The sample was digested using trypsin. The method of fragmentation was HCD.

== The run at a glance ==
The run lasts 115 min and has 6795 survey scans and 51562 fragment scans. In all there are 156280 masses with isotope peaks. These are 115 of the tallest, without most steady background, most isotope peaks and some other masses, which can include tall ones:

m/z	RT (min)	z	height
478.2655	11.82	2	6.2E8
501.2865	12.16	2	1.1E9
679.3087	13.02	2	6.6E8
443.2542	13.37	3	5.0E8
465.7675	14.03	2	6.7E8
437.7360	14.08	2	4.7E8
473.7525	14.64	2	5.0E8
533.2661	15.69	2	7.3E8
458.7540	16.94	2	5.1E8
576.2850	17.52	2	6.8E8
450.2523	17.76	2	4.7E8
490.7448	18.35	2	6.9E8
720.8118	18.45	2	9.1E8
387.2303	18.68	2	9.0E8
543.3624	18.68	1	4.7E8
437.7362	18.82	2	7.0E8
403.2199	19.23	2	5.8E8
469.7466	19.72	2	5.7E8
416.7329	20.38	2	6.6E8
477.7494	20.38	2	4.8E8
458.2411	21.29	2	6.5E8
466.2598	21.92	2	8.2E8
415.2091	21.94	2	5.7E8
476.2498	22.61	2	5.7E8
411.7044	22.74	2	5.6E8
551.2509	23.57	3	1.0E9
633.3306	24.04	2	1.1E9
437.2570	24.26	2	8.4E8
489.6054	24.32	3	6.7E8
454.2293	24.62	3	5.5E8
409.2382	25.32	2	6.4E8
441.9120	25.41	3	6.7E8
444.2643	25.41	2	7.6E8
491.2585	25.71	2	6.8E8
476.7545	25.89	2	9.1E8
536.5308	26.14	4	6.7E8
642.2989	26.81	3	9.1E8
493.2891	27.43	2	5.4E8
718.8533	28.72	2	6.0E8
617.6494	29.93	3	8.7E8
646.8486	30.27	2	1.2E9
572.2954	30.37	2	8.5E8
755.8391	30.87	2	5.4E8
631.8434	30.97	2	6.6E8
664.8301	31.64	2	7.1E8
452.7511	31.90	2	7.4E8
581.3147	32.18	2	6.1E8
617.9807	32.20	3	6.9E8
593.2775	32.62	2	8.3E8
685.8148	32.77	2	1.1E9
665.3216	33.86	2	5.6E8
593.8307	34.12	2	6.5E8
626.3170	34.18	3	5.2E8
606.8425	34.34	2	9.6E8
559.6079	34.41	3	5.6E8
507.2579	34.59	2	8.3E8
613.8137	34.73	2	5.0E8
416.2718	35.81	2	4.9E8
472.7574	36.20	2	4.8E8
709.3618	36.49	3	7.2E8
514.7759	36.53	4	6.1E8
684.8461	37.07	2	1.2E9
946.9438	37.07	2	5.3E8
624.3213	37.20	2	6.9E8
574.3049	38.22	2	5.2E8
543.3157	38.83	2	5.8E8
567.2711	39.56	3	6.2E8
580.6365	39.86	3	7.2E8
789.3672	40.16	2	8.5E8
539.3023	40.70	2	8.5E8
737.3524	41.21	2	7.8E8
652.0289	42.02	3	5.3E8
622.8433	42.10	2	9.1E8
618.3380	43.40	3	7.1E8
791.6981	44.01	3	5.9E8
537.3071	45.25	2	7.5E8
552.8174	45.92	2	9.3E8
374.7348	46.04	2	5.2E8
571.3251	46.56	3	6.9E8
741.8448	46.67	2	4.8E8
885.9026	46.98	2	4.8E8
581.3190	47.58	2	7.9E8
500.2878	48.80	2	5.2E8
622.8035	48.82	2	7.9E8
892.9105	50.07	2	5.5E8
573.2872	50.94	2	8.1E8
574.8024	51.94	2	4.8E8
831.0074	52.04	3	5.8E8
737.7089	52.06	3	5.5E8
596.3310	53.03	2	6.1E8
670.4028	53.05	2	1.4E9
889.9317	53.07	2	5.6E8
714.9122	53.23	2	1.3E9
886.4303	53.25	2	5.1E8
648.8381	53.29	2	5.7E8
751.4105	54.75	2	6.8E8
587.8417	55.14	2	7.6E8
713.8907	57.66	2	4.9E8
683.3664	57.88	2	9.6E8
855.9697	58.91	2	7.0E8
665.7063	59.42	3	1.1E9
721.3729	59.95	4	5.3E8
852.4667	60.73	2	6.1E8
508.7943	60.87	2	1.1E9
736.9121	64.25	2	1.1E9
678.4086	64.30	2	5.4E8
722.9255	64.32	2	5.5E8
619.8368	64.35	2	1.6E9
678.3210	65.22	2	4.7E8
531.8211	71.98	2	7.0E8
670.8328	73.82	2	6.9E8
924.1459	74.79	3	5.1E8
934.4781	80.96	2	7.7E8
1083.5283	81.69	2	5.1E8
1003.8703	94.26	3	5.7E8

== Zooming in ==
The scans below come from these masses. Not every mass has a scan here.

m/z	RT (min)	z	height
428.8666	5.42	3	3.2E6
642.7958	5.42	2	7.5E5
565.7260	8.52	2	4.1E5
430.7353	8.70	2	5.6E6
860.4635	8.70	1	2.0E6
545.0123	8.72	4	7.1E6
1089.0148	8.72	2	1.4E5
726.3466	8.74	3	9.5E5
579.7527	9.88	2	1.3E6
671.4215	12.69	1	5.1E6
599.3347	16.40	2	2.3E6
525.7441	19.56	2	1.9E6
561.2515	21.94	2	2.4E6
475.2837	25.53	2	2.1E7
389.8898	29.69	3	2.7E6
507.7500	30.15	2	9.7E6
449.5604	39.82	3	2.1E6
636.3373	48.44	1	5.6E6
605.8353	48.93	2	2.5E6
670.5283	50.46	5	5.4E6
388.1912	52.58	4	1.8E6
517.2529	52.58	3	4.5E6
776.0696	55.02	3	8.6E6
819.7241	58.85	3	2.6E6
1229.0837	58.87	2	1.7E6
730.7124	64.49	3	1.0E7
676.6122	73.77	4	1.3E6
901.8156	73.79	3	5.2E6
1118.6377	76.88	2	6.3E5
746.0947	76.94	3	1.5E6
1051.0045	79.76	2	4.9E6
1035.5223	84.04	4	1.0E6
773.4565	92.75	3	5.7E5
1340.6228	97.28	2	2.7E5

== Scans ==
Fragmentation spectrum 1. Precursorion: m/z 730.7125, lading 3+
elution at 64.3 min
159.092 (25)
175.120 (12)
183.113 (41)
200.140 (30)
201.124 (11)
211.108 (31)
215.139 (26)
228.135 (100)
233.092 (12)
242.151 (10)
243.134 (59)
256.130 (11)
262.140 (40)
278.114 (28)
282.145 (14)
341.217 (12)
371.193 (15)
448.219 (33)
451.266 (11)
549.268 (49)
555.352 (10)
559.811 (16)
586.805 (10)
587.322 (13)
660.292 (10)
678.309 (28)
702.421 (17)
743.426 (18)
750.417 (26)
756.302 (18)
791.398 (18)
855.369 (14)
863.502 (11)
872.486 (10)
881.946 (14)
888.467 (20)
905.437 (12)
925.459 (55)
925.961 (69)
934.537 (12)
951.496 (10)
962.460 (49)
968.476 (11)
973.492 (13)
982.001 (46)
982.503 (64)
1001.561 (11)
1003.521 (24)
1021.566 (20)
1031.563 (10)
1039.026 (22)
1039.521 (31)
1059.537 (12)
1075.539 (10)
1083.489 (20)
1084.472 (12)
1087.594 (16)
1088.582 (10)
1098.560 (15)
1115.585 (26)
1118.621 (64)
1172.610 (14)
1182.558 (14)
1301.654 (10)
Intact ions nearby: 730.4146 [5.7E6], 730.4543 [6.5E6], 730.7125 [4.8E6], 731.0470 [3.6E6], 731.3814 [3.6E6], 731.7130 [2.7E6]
Peptide call: LNLSTRPEGFLGNIETWDK
Match confidence: 0.99
Marked peaks:
* 159.092 = imm W
* 183.113 = internal LS-18
* 200.140 = a2
* 201.124 = internal LS
* 211.108 = b2-17
* 215.139 = internal IE-28
* 228.135 = b2
* 243.134 = internal IE
* 262.140 = y2
* 341.217 = b3
* 448.219 = y3
* 549.268 = y4
* 678.309 = y5
* 791.398 = y6
* 881.946 = y15(2+)
* 905.437 = y7
* 925.459 = y16(2+)
* 925.961 = y16(2+)+i
* 951.496 = b9-17
* 962.460 = y8
* 973.492 = y17-17(2+)
* 982.001 = y17(2+)
* 982.503 = y17(2+)+i
* 1039.026 = y18(2+)
* 1039.521 = y18(2+)+i
* 1075.539 = y9
* 1087.594 = a10
* 1098.560 = b10-17
* 1115.585 = b10

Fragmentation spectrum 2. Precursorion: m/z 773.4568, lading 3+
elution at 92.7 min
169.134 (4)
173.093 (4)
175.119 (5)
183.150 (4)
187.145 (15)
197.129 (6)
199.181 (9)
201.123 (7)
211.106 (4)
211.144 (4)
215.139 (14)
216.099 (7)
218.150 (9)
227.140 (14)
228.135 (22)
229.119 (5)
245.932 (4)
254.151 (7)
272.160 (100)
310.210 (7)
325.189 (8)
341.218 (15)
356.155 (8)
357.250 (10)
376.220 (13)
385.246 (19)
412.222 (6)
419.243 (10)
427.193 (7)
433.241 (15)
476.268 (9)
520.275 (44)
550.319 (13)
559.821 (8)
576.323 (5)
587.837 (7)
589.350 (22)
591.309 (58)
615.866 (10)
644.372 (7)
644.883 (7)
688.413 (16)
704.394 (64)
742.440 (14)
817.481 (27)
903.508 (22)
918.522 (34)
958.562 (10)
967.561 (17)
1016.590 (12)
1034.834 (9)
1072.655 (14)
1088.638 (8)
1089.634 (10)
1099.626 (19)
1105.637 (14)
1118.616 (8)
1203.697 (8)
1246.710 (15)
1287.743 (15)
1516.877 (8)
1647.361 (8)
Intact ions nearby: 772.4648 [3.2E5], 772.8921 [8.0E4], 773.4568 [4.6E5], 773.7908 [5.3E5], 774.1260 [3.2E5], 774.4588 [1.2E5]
Peptide call: TGLIPLAHGLVSAGLTLIASGGTAK
Match confidence: 0.98
Marked peaks:
* 173.093 = internal TA
* 183.150 = internal IP-28
* 187.145 = internal LT-28
* 197.129 = internal LT-18
* 201.123 = y2-17
* 211.144 = internal IP
* 215.139 = internal LT
* 216.099 = internal SAG
* 218.150 = y2
* 254.151 = b3-18
* 272.160 = b3
* 357.250 = a4
* 376.220 = y4
* 385.246 = b4
* 419.243 = internal PLAH
* 433.241 = y5
* 520.275 = y6
* 589.350 = internal PLAHGL
* 591.309 = y7
* 615.866 = b13(2+)
* 644.372 = b14(2+)
* 704.394 = y8
* 742.440 = b16-18(2+)
* 817.481 = y9
* 918.522 = y10
* 958.562 = y21-18(2+)
* 967.561 = y21(2+)
* 1072.655 = b11
* 1088.638 = y12
* 1089.634 = y12+i
* 1246.710 = y14
* 1287.743 = b14

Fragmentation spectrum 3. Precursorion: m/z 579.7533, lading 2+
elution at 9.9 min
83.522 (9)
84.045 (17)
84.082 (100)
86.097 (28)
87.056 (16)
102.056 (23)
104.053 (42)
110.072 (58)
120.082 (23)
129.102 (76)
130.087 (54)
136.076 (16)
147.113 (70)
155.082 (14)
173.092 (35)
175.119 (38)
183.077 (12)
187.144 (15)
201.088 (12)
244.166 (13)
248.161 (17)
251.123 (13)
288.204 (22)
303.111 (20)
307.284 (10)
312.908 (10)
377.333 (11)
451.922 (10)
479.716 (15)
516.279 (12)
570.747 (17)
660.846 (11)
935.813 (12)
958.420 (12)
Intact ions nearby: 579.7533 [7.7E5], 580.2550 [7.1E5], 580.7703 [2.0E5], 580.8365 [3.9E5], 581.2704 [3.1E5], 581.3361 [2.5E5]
Peptide call: no peptide assigned

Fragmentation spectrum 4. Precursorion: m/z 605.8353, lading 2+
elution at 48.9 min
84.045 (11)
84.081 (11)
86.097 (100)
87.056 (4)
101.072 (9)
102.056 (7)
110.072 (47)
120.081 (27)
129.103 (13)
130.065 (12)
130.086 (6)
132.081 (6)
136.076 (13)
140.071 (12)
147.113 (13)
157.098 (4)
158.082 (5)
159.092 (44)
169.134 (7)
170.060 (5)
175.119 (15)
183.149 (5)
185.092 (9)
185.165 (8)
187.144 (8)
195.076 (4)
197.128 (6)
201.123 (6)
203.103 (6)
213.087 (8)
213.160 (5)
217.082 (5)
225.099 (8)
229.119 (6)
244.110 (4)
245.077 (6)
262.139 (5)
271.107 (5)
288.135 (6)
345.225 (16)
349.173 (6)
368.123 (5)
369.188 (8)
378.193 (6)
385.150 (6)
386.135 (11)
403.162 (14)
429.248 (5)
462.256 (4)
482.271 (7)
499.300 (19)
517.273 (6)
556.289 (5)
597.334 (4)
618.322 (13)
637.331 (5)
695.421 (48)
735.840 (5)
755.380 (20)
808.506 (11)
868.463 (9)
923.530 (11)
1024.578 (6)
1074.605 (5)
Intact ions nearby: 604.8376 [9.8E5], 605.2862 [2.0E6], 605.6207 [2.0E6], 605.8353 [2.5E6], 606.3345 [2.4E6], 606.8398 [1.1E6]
Peptide call: WTDLPVPINR
Match confidence: 0.99
Marked peaks:
* 86.097 = imm L/I
* 87.056 = imm N
* 159.092 = imm W
* 175.119 = y1
* 288.135 = b2
* 385.150 = b3-18
* 403.162 = b3
* 482.271 = y4-17
* 499.300 = y4
* 695.421 = y6
* 808.506 = y7
* 923.530 = y8
* 1024.578 = y9

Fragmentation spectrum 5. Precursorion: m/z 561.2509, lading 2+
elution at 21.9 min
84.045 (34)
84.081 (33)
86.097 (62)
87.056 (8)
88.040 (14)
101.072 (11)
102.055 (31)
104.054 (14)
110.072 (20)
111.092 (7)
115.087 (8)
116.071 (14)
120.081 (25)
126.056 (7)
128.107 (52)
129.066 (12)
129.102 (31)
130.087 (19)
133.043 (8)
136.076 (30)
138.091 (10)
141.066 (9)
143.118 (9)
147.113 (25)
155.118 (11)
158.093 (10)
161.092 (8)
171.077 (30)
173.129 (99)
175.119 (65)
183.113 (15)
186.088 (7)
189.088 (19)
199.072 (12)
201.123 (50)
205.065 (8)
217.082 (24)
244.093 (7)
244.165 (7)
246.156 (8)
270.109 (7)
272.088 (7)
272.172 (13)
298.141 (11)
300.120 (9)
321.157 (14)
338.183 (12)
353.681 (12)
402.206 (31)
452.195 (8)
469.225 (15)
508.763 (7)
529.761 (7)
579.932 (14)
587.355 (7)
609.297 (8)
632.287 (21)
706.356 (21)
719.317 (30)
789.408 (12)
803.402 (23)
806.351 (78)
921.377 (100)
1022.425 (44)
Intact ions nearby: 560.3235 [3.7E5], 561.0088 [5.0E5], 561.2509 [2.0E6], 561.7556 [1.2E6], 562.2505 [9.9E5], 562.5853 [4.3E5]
Peptide call: VTDSSYMYR
Match confidence: 0.99
Marked peaks:
* 88.040 = imm D
* 104.054 = imm M
* 136.076 = imm Y
* 158.093 = y1-17
* 173.129 = a2
* 175.119 = y1
* 183.113 = b2-18
* 189.088 = internal TD-28
* 199.072 = internal TD-18
* 201.123 = b2
* 217.082 = internal TD
* 298.141 = b3-18
* 321.157 = y2-17
* 338.183 = y2
* 452.195 = y3-17
* 469.225 = y3
* 632.287 = y4
* 719.317 = y5
* 806.351 = y6
* 921.377 = y7
* 1022.425 = y8

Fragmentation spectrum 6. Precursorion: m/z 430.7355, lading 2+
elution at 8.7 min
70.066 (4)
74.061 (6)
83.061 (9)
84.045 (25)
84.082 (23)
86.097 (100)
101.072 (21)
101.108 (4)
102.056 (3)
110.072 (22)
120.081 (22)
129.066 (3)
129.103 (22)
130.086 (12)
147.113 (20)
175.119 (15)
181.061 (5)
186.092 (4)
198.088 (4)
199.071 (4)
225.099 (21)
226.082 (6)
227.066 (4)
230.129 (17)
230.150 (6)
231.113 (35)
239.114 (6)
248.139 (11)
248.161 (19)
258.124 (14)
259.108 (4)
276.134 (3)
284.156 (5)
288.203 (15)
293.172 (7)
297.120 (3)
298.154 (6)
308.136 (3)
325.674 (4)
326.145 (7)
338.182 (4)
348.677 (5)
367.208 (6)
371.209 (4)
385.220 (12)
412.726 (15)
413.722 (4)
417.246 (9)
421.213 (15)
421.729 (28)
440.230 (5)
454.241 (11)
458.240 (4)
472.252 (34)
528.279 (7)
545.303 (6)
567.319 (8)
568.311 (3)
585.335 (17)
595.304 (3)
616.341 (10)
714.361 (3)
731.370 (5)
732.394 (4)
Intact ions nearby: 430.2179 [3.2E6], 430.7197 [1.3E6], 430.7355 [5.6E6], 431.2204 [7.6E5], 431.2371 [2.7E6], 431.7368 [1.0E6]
Peptide call: QFISHTK
Match confidence: 0.99
Marked peaks:
* 74.061 = imm T
* 84.045 = imm Q-17
* 84.082 = imm K-17
* 86.097 = imm L/I
* 101.072 = a1
* 101.108 = imm K
* 110.072 = imm H
* 120.081 = imm F
* 129.103 = y1-18
* 130.086 = y1-17
* 147.113 = y1
* 225.099 = internal SH
* 230.150 = y2-18
* 239.114 = internal HT
* 248.139 = a2
* 248.161 = y2
* 258.124 = b2-18
* 259.108 = b2-17
* 276.134 = b2
* 293.172 = y5(2+)
* 298.154 = b5-18(2+)
* 308.136 = internal SHT-18
* 326.145 = internal SHT
* 338.182 = internal ISH
* 348.677 = b6-18(2+)
* 367.208 = y3-18
* 371.209 = b3-18
* 385.220 = y3
* 421.729 = precursor-18(2+)
* 454.241 = y4-18
* 458.240 = b4-18
* 472.252 = y4
* 568.311 = y5-17
* 585.335 = y5
* 595.304 = b5-18
* 714.361 = b6
Probable co-eluting peptide: QDAQEIR/2 at m/z 430.22, with y1 175.119, y2 288.203, y3 417.246, y4 545.303, y5 616.341, y6 731.370

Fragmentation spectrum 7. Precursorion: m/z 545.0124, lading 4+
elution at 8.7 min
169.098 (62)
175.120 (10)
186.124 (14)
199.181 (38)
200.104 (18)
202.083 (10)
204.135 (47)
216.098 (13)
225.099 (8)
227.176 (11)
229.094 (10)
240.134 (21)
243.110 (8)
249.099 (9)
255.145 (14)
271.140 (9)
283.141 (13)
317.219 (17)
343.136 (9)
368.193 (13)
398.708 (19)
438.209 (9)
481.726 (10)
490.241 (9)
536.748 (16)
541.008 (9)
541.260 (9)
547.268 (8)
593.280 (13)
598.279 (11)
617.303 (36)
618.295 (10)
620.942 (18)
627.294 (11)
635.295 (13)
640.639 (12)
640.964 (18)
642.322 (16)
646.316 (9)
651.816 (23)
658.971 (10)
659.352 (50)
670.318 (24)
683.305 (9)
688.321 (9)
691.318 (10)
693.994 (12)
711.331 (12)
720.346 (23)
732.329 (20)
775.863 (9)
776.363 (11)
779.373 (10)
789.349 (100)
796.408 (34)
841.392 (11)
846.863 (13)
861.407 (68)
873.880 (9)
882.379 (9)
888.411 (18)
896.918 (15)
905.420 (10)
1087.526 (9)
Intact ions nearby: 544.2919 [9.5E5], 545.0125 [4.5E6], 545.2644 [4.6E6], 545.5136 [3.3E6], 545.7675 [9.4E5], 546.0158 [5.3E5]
Peptide call: PAAQQNQHSQYQHNGGNLGK
Match confidence: 0.99
Marked peaks:
* 169.098 = b2
* 186.124 = y2-18
* 200.104 = internal AQ
* 204.135 = y2
* 216.098 = internal SQ
* 225.099 = internal HS
* 229.094 = internal NGG
* 240.134 = b3
* 243.110 = internal QN
* 271.140 = internal AAQ
* 317.219 = y3
* 343.136 = internal NGGN
* 368.193 = b4
* 398.708 = y8(2+)
* 438.209 = b8(2+)
* 481.726 = b9(2+)
* 536.748 = b10-18(2+)
* 620.942 = b17(3+)
* 627.294 = b11(2+)
* 642.322 = y7-17
* 651.816 = y12(2+)
* 659.352 = y7
* 670.318 = y18(3+)
* 691.318 = b12(2+)
* 693.994 = y19(3+)
* 711.331 = y13-18(2+)
* 720.346 = y13(2+)
* 775.863 = y14-17(2+)
* 776.363 = y14-17(2+)+i
* 779.373 = y8-17
* 796.408 = y8
* 841.392 = y15(2+)
* 873.880 = b16(2+)
* 896.918 = y16-17(2+)
* 905.420 = y16(2+)
* 1087.526 = y10

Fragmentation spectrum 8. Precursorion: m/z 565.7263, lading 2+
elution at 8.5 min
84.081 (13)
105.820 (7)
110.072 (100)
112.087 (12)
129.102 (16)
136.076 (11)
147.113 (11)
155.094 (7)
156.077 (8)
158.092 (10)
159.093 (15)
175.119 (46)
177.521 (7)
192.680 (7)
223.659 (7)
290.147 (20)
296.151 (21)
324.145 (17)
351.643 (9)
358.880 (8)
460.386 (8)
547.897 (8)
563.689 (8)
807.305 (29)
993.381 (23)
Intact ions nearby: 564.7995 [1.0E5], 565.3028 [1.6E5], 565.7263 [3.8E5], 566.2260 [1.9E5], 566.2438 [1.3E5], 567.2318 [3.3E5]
Peptide call: HWC[Carbamidomethyl]NQDDR
Match confidence: 0.99
Marked peaks:
* 110.072 = imm H
* 112.087 = imm R-17
* 158.092 = y1-17
* 159.093 = imm W
* 175.119 = y1
* 290.147 = y2
* 296.151 = a2
* 324.145 = b2
* 807.305 = y6
* 993.381 = y7

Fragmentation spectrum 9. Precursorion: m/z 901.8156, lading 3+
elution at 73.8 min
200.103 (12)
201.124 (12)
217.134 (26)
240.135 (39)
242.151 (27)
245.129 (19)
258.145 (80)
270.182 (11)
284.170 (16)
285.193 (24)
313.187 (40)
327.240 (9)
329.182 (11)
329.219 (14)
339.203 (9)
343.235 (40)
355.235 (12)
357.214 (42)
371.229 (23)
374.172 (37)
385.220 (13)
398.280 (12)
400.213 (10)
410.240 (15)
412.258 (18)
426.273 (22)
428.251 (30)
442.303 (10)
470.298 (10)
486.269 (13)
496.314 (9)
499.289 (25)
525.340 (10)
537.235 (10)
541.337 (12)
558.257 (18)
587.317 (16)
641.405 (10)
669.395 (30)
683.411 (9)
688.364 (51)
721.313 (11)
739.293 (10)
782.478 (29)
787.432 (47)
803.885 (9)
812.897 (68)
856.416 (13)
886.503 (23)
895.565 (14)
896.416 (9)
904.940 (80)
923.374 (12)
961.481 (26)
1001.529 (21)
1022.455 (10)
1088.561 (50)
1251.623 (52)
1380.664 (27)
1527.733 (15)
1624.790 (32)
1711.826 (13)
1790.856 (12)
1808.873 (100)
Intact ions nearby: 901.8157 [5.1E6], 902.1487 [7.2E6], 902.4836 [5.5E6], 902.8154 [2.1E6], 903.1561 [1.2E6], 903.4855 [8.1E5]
Peptide call: ISGLVAAGLIPSPFEYSDVVTTTTHK
Match confidence: 0.99
Marked peaks:
* 200.103 = internal AAG
* 201.124 = b2
* 217.134 = internal PF-28
* 240.135 = b3-18
* 242.151 = internal VAA
* 245.129 = internal PF
* 258.145 = b3
* 270.182 = internal GLV
* 284.170 = y2
* 313.187 = internal AAGL
* 343.235 = a4
* 355.235 = internal LVAA
* 357.214 = internal SGLV
* 371.229 = b4
* 374.172 = internal PFE
* 385.220 = y3
* 442.303 = a5
* 470.298 = b5
* 486.269 = y4
* 537.235 = internal PFEY
* 541.337 = b6
* 558.257 = internal PSPFE
* 587.317 = y5
* 669.395 = b8
* 688.364 = y6
* 739.293 = internal PFEYSD
* 782.478 = b9
* 787.432 = y7
* 803.885 = y14-18(2+)
* 812.897 = y14(2+)
* 856.416 = y15(2+)
* 886.503 = y8
* 895.565 = b10
* 904.940 = y16(2+)
* 961.481 = y17(2+)
* 1001.529 = y9
* 1088.561 = y10
* 1251.623 = y11
* 1380.664 = y12
* 1527.733 = y13
* 1624.790 = y14
* 1711.826 = y15
* 1790.856 = y16-18
* 1808.873 = y16

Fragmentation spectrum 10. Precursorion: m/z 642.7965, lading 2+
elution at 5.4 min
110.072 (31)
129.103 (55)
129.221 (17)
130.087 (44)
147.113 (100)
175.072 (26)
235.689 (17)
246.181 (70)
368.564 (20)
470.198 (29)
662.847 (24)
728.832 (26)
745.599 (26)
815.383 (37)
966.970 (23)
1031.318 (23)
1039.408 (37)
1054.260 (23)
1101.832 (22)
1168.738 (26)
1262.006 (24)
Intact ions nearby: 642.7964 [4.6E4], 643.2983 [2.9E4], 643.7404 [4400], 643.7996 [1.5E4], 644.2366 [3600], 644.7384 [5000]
Peptide call: SSASHHSESEVK
Match confidence: 0.90
Marked peaks:
* 110.072 = imm H
* 129.103 = y1-18
* 130.087 = y1-17
* 147.113 = y1
* 175.072 = b2
* 246.181 = y2
* 470.198 = b5
* 815.383 = y7
* 1039.408 = b10

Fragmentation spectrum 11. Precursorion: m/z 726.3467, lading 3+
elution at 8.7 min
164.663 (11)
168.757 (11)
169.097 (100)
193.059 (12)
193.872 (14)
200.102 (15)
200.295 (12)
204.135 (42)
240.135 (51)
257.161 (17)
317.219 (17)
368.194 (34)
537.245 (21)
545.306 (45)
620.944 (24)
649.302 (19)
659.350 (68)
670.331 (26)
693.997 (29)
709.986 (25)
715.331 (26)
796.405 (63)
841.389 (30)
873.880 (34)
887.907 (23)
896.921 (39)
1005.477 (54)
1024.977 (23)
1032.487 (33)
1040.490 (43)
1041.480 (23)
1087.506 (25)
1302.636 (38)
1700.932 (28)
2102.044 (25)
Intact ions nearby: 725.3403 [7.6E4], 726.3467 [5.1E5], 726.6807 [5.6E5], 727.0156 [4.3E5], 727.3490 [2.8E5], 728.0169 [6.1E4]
The same neutral mass as scan 7, at another charge and at about the same time. Recurring here: that scan's b4, b16(2+), y2, y3, y7, y8, y15(2+) and y19(3+).
Peptide call: PAAQQNQHSQYQHNGGNLGK
Match confidence: 0.99
Marked peaks:
* 169.097 = b2
* 200.102 = internal AQ
* 204.135 = y2
* 240.135 = b3
* 317.219 = y3
* 368.194 = b4
* 537.245 = b10-17(2+)
* 545.306 = y6
* 659.350 = y7
* 693.997 = y19(3+)
* 796.405 = y8
* 841.389 = y15(2+)
* 873.880 = b16(2+)
* 896.921 = y16-17(2+)
* 1040.490 = y19(2+)
* 1302.636 = y12

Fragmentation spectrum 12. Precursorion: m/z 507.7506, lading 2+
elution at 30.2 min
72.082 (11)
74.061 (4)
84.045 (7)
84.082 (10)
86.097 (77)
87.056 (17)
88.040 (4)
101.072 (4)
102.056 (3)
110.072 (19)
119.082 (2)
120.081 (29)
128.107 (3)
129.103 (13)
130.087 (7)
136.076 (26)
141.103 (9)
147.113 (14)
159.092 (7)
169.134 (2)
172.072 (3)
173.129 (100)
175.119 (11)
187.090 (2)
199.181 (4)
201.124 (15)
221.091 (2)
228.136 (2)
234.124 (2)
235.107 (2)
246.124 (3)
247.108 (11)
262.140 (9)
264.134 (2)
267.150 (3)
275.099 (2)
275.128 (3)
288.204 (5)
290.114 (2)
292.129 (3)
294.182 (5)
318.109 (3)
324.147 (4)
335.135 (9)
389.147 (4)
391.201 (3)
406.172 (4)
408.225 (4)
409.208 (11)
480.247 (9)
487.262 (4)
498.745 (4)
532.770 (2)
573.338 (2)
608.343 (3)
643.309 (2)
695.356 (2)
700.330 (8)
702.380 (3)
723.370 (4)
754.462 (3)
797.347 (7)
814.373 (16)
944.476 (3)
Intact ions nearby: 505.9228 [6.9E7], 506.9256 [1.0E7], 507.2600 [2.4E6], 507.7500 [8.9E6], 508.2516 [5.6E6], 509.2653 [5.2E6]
Peptide call: SLNGYAFDK
Match confidence: 0.99
Marked peaks:
* 84.082 = imm K-17
* 86.097 = imm L/I
* 87.056 = imm N
* 88.040 = imm D
* 120.081 = imm F
* 129.103 = y1-18
* 130.087 = y1-17
* 136.076 = imm Y
* 147.113 = y1
* 172.072 = internal NG
* 173.129 = a2
* 201.124 = b2
* 221.091 = internal GY
* 228.136 = internal LN
* 235.107 = internal YA
* 262.140 = y2
* 292.129 = internal GYA
* 335.135 = internal NGY
* 391.201 = y3-18
* 406.172 = internal NGYA
* 409.208 = y3
* 480.247 = y4
* 498.745 = precursor-18(2+)
* 643.309 = y5
* 700.330 = y6
* 797.347 = y7-17
* 814.373 = y7

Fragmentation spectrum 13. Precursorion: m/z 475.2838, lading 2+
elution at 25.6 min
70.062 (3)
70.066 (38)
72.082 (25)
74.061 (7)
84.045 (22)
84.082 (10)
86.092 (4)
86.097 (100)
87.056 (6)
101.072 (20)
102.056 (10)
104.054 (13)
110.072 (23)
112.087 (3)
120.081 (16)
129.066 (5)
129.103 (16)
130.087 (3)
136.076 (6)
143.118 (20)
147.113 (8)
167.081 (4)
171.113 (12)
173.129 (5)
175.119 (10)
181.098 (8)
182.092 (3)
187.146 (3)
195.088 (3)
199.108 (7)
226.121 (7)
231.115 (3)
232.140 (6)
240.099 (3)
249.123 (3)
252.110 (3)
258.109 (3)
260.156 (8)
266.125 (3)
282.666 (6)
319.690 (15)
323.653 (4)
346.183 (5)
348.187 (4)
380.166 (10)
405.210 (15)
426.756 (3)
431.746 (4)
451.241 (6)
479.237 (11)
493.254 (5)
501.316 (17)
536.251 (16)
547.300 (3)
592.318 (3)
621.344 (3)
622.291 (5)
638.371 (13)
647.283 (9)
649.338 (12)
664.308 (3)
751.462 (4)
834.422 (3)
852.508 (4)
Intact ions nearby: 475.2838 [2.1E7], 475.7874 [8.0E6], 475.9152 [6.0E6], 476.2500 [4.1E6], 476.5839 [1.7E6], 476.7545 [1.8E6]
Peptide call: PTLHGVIGR
Match confidence: 0.99
Marked peaks:
* 70.066 = imm P
* 72.082 = imm V
* 74.061 = imm T
* 86.097 = imm L/I
* 110.072 = imm H
* 112.087 = imm R-17
* 171.113 = a2
* 175.119 = y1
* 181.098 = b2-18
* 195.088 = internal HG
* 199.108 = b2
* 232.140 = y2
* 319.690 = y6(2+)
* 426.756 = y8(2+)
* 501.316 = y5
* 621.344 = y6-17
* 638.371 = y6
* 751.462 = y7
* 852.508 = y8

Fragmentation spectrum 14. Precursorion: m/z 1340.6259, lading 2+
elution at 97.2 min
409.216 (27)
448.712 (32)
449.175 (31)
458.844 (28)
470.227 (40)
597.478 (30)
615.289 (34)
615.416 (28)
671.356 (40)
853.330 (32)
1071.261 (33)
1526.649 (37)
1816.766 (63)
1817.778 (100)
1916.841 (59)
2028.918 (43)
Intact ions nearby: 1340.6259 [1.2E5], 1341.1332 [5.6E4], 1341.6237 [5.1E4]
Peptide call: YSITDALVYQFEDN[Deamidated]SFDYVFSR
Match confidence: 0.55
Alternative assignments: none of these, probability 0.45
Marked peaks:
* 409.216 = y3
* 671.356 = y5
* 1526.649 = y12
* 1817.778 = y14
* 1916.841 = y15

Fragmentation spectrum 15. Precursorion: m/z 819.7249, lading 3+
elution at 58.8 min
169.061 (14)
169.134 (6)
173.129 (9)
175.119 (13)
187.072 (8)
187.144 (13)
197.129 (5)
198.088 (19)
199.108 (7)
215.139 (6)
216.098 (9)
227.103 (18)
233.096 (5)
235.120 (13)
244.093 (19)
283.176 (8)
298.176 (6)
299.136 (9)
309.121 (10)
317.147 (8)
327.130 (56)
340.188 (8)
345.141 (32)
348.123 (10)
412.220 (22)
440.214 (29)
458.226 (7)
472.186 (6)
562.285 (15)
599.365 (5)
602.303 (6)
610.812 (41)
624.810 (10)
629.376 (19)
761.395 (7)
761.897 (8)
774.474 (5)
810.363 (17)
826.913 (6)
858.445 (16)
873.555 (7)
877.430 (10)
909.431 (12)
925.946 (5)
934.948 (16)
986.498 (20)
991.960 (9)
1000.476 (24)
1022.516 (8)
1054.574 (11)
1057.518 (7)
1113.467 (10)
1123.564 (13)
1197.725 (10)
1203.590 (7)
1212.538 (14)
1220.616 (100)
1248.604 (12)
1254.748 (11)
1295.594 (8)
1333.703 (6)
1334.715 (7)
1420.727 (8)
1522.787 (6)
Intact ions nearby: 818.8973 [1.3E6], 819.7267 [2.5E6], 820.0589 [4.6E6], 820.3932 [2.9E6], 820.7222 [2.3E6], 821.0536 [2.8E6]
Peptide call: [Acetyl]-SGGTIMDTMTSLPHQNDQNVIR
Match confidence: 0.99
Marked peaks:
* 169.061 = b2-18
* 175.119 = y1
* 187.072 = b2
* 187.144 = internal TI-28
* 197.129 = internal TI-18
* 215.139 = internal TI
* 216.098 = a3
* 233.096 = internal TM
* 235.120 = internal PH
* 244.093 = b3
* 298.176 = internal SLP
* 317.147 = a4
* 327.130 = b4-18
* 345.141 = b4
* 348.123 = internal MDT
* 440.214 = b5-18
* 458.226 = b5
* 562.285 = y9(2+)
* 602.303 = y10-17(2+)
* 610.812 = y10(2+)
* 629.376 = y5
* 761.395 = y13(2+)
* 761.897 = y13(2+)+i
* 826.913 = y14(2+)
* 858.445 = y7
* 877.430 = y15(2+)
* 925.946 = y16-18(2+)
* 934.948 = y16(2+)
* 986.498 = y8
* 991.960 = y17-17(2+)
* 1000.476 = y17(2+)
* 1123.564 = y9
* 1203.590 = y10-17
* 1220.616 = y10
* 1333.703 = y11
* 1334.715 = y11+i
* 1420.727 = y12

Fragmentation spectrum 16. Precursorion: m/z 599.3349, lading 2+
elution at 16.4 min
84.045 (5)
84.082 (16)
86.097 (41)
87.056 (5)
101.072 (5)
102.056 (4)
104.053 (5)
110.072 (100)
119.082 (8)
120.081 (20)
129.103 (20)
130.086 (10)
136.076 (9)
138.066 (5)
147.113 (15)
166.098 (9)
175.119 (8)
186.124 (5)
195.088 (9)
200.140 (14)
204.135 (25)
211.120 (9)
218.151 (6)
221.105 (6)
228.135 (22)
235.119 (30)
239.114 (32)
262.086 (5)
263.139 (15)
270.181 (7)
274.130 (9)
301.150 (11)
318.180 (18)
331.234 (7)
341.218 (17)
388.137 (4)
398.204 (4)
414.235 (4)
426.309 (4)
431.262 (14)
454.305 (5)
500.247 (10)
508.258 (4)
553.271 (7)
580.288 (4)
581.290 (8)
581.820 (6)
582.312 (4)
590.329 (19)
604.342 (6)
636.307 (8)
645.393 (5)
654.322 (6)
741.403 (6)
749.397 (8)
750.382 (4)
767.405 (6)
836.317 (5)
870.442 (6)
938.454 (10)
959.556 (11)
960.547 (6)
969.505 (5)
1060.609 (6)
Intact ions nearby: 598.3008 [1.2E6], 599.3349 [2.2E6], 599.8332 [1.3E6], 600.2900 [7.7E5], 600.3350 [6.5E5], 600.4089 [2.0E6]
Peptide call: HTSQVTILNGK
Match confidence: 0.99
Marked peaks:
* 84.045 = imm Q-17
* 84.082 = imm K-17
* 86.097 = imm L/I
* 87.056 = imm N
* 101.072 = imm Q
* 110.072 = imm H
* 129.103 = y1-18
* 130.086 = y1-17
* 147.113 = y1
* 186.124 = y2-18
* 200.140 = internal QV-28
* 204.135 = y2
* 211.120 = a2
* 221.105 = b2-18
* 228.135 = internal QV
* 239.114 = b2
* 301.150 = y3-17
* 318.180 = y3
* 341.218 = internal ILN
* 414.235 = y4-17
* 431.262 = y4
* 553.271 = b5
* 590.329 = precursor-18(2+)
* 636.307 = b6-18
* 645.393 = y6
* 654.322 = b6
* 749.397 = b7-18
* 750.382 = b7-17
* 767.405 = b7
* 959.556 = y9
* 1060.609 = y10

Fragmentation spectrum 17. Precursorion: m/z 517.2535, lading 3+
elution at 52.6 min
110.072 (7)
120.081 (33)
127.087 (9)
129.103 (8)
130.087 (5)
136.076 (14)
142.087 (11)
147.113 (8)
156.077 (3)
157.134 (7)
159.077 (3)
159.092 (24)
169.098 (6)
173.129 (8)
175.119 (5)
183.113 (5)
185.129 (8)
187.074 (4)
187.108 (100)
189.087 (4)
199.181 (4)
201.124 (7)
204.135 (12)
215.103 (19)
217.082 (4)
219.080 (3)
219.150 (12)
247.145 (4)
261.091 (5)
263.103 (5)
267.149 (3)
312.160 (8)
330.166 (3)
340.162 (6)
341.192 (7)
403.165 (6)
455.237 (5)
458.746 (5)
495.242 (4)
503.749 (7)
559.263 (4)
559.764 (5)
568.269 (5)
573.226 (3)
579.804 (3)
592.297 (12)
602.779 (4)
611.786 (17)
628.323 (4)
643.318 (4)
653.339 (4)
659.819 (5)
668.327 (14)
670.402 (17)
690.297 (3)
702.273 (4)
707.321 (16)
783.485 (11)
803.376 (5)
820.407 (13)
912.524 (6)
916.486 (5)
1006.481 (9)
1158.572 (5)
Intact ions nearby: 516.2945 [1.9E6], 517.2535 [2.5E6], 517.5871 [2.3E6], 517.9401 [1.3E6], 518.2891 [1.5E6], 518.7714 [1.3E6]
Peptide call: DVLSEWLDHNHGK
Match confidence: 0.99
Marked peaks:
* 110.072 = imm H
* 129.103 = y1-18
* 130.087 = y1-17
* 147.113 = y1
* 159.092 = imm W
* 173.129 = internal LS-28
* 183.113 = internal LS-18
* 187.108 = a2
* 189.087 = internal SE-28
* 201.124 = internal LS
* 204.135 = y2
* 215.103 = b2
* 217.082 = internal SE
* 330.166 = internal LSE
* 341.192 = y3
* 403.165 = internal SEW
* 455.237 = y4
* 503.749 = y8(2+)
* 559.263 = y9-18(2+)
* 559.764 = y9-18(2+)+i
* 568.269 = y9(2+)
* 592.297 = y5
* 602.779 = y10-18(2+)
* 611.786 = y10(2+)
* 659.819 = y11-17(2+)
* 668.327 = y11(2+)
* 690.297 = y6-17
* 707.321 = y6
* 803.376 = y7-17
* 820.407 = y7
* 1006.481 = y8

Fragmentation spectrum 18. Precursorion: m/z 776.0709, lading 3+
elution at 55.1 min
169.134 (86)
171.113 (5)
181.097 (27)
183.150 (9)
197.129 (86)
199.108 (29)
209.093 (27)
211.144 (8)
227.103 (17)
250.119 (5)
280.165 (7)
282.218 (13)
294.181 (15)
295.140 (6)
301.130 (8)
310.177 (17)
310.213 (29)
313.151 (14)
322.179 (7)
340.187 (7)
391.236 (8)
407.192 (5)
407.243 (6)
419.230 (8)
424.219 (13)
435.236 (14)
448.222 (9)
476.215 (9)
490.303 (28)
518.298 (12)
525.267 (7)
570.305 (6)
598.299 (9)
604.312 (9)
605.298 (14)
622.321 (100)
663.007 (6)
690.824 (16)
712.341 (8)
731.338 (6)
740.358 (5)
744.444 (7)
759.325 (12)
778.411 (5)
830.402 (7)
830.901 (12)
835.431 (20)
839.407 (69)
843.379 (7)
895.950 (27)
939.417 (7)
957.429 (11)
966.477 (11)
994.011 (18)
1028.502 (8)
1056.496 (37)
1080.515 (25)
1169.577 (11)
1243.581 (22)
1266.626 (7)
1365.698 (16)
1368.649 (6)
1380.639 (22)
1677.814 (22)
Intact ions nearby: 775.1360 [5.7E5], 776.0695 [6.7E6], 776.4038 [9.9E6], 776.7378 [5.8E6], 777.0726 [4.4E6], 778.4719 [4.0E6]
Peptide call: EPIPVIPTVHYNMGGVPTNYK
Match confidence: 0.99
Marked peaks:
* 169.134 = internal PV-28
* 183.150 = internal PI-28
* 197.129 = internal PV
* 199.108 = a2
* 209.093 = b2-18
* 211.144 = internal PI
* 227.103 = b2
* 295.140 = internal PTN-18
* 301.130 = internal HY
* 310.177 = y2
* 310.213 = internal IPV
* 313.151 = internal PTN
* 322.179 = b3-18
* 340.187 = b3
* 407.192 = y3-17
* 419.230 = b4-18
* 424.219 = y3
* 435.236 = internal PTVH
* 476.215 = internal PTNY
* 518.298 = b5-18
* 525.267 = y4
* 598.299 = internal PTVHY
* 604.312 = y5-18
* 605.298 = y5-17
* 622.321 = y5
* 663.007 = y18(3+)
* 690.824 = y12(2+)
* 712.341 = internal PTVHYN
* 740.358 = y13(2+)
* 778.411 = y7
* 830.402 = y15-18(2+)
* 830.901 = y15-17(2+)
* 835.431 = y8
* 839.407 = y15(2+)
* 895.950 = y16(2+)
* 966.477 = y9
* 994.011 = y18(2+)
* 1080.515 = y10
* 1243.581 = y11
* 1380.639 = y12
* 1677.814 = y15

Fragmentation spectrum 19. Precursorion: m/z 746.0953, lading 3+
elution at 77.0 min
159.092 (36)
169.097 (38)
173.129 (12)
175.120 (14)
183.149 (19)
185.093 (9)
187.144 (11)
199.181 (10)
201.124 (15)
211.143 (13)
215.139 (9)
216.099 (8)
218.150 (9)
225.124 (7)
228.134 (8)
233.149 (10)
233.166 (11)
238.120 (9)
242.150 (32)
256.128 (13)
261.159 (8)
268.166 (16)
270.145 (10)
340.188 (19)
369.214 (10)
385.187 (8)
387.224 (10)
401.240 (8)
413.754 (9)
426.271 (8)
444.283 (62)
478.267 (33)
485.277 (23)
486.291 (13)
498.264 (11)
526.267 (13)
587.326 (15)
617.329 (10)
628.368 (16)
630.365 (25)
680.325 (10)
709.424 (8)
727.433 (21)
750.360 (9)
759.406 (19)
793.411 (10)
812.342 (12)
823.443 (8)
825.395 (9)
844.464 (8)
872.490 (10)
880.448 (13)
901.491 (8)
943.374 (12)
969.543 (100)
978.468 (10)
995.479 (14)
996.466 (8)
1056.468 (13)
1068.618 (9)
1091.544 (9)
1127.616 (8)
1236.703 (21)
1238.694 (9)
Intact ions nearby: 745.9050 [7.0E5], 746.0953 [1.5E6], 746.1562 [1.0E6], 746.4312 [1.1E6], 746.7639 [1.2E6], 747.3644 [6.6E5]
Peptide call: LQVSSLVVSSPAVPLEWPSLK
Match confidence: 0.99
Marked peaks:
* 159.092 = imm W
* 169.097 = internal PA
* 173.129 = internal SL-28
* 183.149 = internal PL-28
* 185.093 = internal SP
* 201.124 = internal SL
* 211.143 = internal PL
* 225.124 = b2-17
* 228.134 = internal QV
* 238.120 = internal SPA-18
* 242.150 = b2
* 256.128 = internal SPA
* 268.166 = internal PAV
* 340.188 = internal PLE
* 387.224 = internal VSSL
* 426.271 = y4-18
* 444.283 = y4
* 485.277 = y8(2+)
* 526.267 = internal PLEW
* 628.368 = b6
* 630.365 = y5
* 709.424 = b7-18
* 727.433 = b7
* 759.406 = y6
* 872.490 = y7
* 969.543 = y8
* 1068.618 = y9
* 1236.703 = y11
Probable co-eluting peptide: KYEFEDMLWDSLSDPYAK/3 at m/z 746.35, with y2 218.150, y4 478.267, y6 680.325, y7 793.411, y8 880.448, b8 1056.468

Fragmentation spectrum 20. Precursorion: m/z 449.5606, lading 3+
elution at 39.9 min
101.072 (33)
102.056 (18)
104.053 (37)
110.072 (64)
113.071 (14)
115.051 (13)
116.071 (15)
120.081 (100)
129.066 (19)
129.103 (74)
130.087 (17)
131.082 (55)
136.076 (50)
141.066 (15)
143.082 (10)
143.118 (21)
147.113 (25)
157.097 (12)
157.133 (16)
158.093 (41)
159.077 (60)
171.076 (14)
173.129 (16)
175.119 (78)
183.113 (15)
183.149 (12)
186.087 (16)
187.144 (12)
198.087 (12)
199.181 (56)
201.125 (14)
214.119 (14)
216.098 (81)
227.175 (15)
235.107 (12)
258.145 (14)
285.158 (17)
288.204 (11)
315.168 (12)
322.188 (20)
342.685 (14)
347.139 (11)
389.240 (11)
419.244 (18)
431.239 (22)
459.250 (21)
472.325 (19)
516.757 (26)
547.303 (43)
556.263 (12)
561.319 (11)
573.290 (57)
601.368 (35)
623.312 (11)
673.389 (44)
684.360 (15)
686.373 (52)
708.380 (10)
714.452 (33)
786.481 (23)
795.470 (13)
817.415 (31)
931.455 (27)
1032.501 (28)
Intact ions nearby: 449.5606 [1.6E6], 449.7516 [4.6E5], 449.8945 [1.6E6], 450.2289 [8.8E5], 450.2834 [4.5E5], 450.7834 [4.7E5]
Peptide call: TGGVTNMLNHFR
Match confidence: 0.99
Marked peaks:
* 104.053 = imm M
* 110.072 = imm H
* 115.051 = internal GG
* 120.081 = imm F
* 129.103 = internal GV-28
* 131.082 = a2
* 141.066 = b2-18
* 157.097 = internal GV
* 158.093 = y1-17
* 159.077 = b2
* 173.129 = internal VT-28
* 175.119 = y1
* 183.113 = internal VT-18
* 198.087 = b3-18
* 201.125 = internal VT
* 214.119 = internal GGV
* 216.098 = b3
* 258.145 = internal GVT
* 315.168 = b4
* 322.188 = y2
* 347.139 = internal TNM
* 459.250 = y3
* 516.757 = y8(2+)
* 556.263 = y4-17
* 573.290 = y4
* 623.312 = y11(2+)
* 686.373 = y5
* 817.415 = y6
* 931.455 = y7
* 1032.501 = y8

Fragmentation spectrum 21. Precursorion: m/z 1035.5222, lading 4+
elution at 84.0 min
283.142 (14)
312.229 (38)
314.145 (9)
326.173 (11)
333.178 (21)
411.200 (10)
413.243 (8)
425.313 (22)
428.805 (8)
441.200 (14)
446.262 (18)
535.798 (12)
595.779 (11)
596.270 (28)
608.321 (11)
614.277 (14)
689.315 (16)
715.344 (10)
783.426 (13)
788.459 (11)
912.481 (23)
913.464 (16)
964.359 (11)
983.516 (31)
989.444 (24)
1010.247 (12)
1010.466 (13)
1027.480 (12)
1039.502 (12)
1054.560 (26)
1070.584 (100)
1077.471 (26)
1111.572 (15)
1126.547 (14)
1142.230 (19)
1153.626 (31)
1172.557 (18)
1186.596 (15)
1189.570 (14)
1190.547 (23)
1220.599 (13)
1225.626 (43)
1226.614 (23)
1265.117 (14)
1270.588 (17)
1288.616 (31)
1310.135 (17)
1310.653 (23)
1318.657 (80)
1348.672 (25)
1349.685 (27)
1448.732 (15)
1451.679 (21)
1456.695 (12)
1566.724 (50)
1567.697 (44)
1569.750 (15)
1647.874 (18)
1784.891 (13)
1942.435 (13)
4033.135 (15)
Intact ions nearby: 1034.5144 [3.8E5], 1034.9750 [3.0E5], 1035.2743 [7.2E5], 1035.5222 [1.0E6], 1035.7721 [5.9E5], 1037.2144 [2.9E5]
Peptide call: VVLLGDGEEAQNYLPLDDTFYHSLVYDPNAQTLLADK as its M+2 isotope
Match confidence: 0.85
Alternative assignments: none of these, probability 0.15
Marked peaks:
* 283.142 = internal PNA
* 312.229 = b3
* 314.145 = internal AQN
* 326.173 = internal PLD
* 333.178 = y3
* 411.200 = internal PNAQ
* 413.243 = internal LLAD
* 425.313 = b4
* 441.200 = internal PLDD
* 446.262 = y4
* 535.798 = y10(2+)
* 689.315 = internal PLDDTF
* 783.426 = b8
* 788.459 = y7
* 912.481 = b9
* 983.516 = b10
* 1010.247 = y36(4+)
* 1039.502 = y18-17(2+)
* 1070.584 = y10
* 1111.572 = b11
* 1225.626 = b12
* 1310.135 = y23-17(2+)
* 1318.657 = y23(2+)
* 1348.672 = y12
* 1349.685 = y12+i
* 1456.695 = y25(2+)
* 1647.874 = y15
* 1784.891 = y16

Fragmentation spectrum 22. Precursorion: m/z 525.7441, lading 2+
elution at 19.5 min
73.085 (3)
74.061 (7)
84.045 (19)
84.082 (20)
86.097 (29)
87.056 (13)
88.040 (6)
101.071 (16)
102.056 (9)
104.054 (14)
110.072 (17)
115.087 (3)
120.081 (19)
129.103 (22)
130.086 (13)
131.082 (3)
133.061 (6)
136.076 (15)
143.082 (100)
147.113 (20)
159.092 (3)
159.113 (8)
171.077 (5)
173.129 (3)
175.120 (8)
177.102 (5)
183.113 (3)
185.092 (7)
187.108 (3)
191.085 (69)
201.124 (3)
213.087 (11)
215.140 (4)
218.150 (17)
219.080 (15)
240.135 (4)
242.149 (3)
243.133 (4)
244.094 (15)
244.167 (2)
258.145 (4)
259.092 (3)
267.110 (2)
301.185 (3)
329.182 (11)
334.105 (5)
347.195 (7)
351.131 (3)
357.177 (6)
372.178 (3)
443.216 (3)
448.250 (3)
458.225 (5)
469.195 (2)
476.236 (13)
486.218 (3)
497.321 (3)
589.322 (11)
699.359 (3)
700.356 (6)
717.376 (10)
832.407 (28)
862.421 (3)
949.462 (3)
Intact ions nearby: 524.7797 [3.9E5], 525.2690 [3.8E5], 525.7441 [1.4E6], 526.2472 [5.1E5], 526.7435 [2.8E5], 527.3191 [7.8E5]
Peptide call: SMDQLEEAK
Match confidence: 0.99
Marked peaks:
* 84.045 = imm E-18
* 84.082 = imm K-17
* 86.097 = imm L/I
* 88.040 = imm D
* 101.071 = imm Q
* 102.056 = imm E
* 104.054 = imm M
* 129.103 = y1-18
* 130.086 = y1-17
* 147.113 = y1
* 191.085 = a2
* 201.124 = y2-17
* 215.140 = internal LE-28
* 218.150 = y2
* 219.080 = b2
* 242.149 = internal QL
* 243.133 = internal LE
* 244.094 = internal DQ
* 259.092 = internal EE
* 329.182 = y3-18
* 334.105 = b3
* 347.195 = y3
* 357.177 = internal DQL
* 372.178 = internal LEE
* 443.216 = internal LEEA
* 458.225 = y4-18
* 476.236 = y4
* 486.218 = internal DQLE
* 589.322 = y5
* 700.356 = y6-17
* 717.376 = y6
* 832.407 = y7

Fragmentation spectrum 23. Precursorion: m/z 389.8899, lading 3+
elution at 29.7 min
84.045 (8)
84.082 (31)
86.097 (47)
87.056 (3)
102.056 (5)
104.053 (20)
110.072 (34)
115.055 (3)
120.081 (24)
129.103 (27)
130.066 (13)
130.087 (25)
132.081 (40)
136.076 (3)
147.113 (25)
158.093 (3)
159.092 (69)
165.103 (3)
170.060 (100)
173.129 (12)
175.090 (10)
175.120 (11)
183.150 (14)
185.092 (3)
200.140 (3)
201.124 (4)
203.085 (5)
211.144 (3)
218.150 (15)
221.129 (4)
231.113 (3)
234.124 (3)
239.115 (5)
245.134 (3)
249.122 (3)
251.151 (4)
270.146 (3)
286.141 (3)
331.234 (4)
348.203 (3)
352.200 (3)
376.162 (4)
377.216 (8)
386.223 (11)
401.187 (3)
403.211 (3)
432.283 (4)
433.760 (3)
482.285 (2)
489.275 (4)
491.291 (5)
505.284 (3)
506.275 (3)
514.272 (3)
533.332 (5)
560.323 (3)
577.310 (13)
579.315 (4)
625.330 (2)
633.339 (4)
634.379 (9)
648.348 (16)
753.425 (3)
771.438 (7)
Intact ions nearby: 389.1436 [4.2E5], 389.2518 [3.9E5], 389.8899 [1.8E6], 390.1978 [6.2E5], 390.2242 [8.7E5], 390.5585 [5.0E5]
Peptide call: WPLHTTTLAK
Match confidence: 0.99
Marked peaks:
* 84.082 = imm K-17
* 86.097 = imm L/I
* 110.072 = imm H
* 129.103 = y1-18
* 130.087 = y1-17
* 147.113 = y1
* 159.092 = imm W
* 200.140 = y2-18
* 201.124 = y2-17
* 218.150 = y2
* 331.234 = y3
* 348.203 = internal PLH
* 352.200 = internal LHT
* 377.216 = y7-18(2+)
* 386.223 = y7(2+)
* 432.283 = y4
* 433.760 = y8-18(2+)
* 482.285 = y9-18(2+)
* 491.291 = y9(2+)
* 533.332 = y5
* 634.379 = y6
* 753.425 = y7-18
* 771.438 = y7

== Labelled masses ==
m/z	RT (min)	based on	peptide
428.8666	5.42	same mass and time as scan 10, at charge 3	SSASHHSESEVK
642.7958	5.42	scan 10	SSASHHSESEVK
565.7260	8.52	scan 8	HWC[Carbamidomethyl]NQDDR
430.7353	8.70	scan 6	QFISHTK
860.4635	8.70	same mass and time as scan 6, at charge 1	QFISHTK
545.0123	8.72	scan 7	PAAQQNQHSQYQHNGGNLGK
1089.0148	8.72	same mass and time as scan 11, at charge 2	PAAQQNQHSQYQHNGGNLGK
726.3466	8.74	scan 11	PAAQQNQHSQYQHNGGNLGK
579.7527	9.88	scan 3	not assigned
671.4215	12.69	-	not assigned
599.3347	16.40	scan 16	HTSQVTILNGK
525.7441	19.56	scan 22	SMDQLEEAK
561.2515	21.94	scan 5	VTDSSYMYR
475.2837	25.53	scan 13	PTLHGVIGR
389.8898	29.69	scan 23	WPLHTTTLAK
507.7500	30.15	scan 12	SLNGYAFDK
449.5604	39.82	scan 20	TGGVTNMLNHFR
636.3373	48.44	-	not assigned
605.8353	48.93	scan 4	WTDLPVPINR
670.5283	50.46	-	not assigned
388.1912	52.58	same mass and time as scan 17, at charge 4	DVLSEWLDHNHGK
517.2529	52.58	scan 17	DVLSEWLDHNHGK
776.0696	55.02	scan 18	EPIPVIPTVHYNMGGVPTNYK
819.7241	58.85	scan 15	[Acetyl]-SGGTIMDTMTSLPHQNDQNVIR
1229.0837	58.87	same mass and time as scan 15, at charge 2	[Acetyl]-SGGTIMDTMTSLPHQNDQNVIR
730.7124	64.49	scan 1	LNLSTRPEGFLGNIETWDK
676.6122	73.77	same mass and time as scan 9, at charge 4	ISGLVAAGLIPSPFEYSDVVTTTTHK
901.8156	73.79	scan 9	ISGLVAAGLIPSPFEYSDVVTTTTHK
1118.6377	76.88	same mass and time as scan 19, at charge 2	LQVSSLVVSSPAVPLEWPSLK
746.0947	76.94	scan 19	LQVSSLVVSSPAVPLEWPSLK
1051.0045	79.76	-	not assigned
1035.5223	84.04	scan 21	VVLLGDGEEAQNYLPLDDTFYHSLVYDPNAQTLLADK as its M+2 isotope
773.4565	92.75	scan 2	TGLIPLAHGLVSAGLTLIASGGTAK
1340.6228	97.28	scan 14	YSITDALVYQFEDN[Deamidated]SFDYVFSR (uncertain)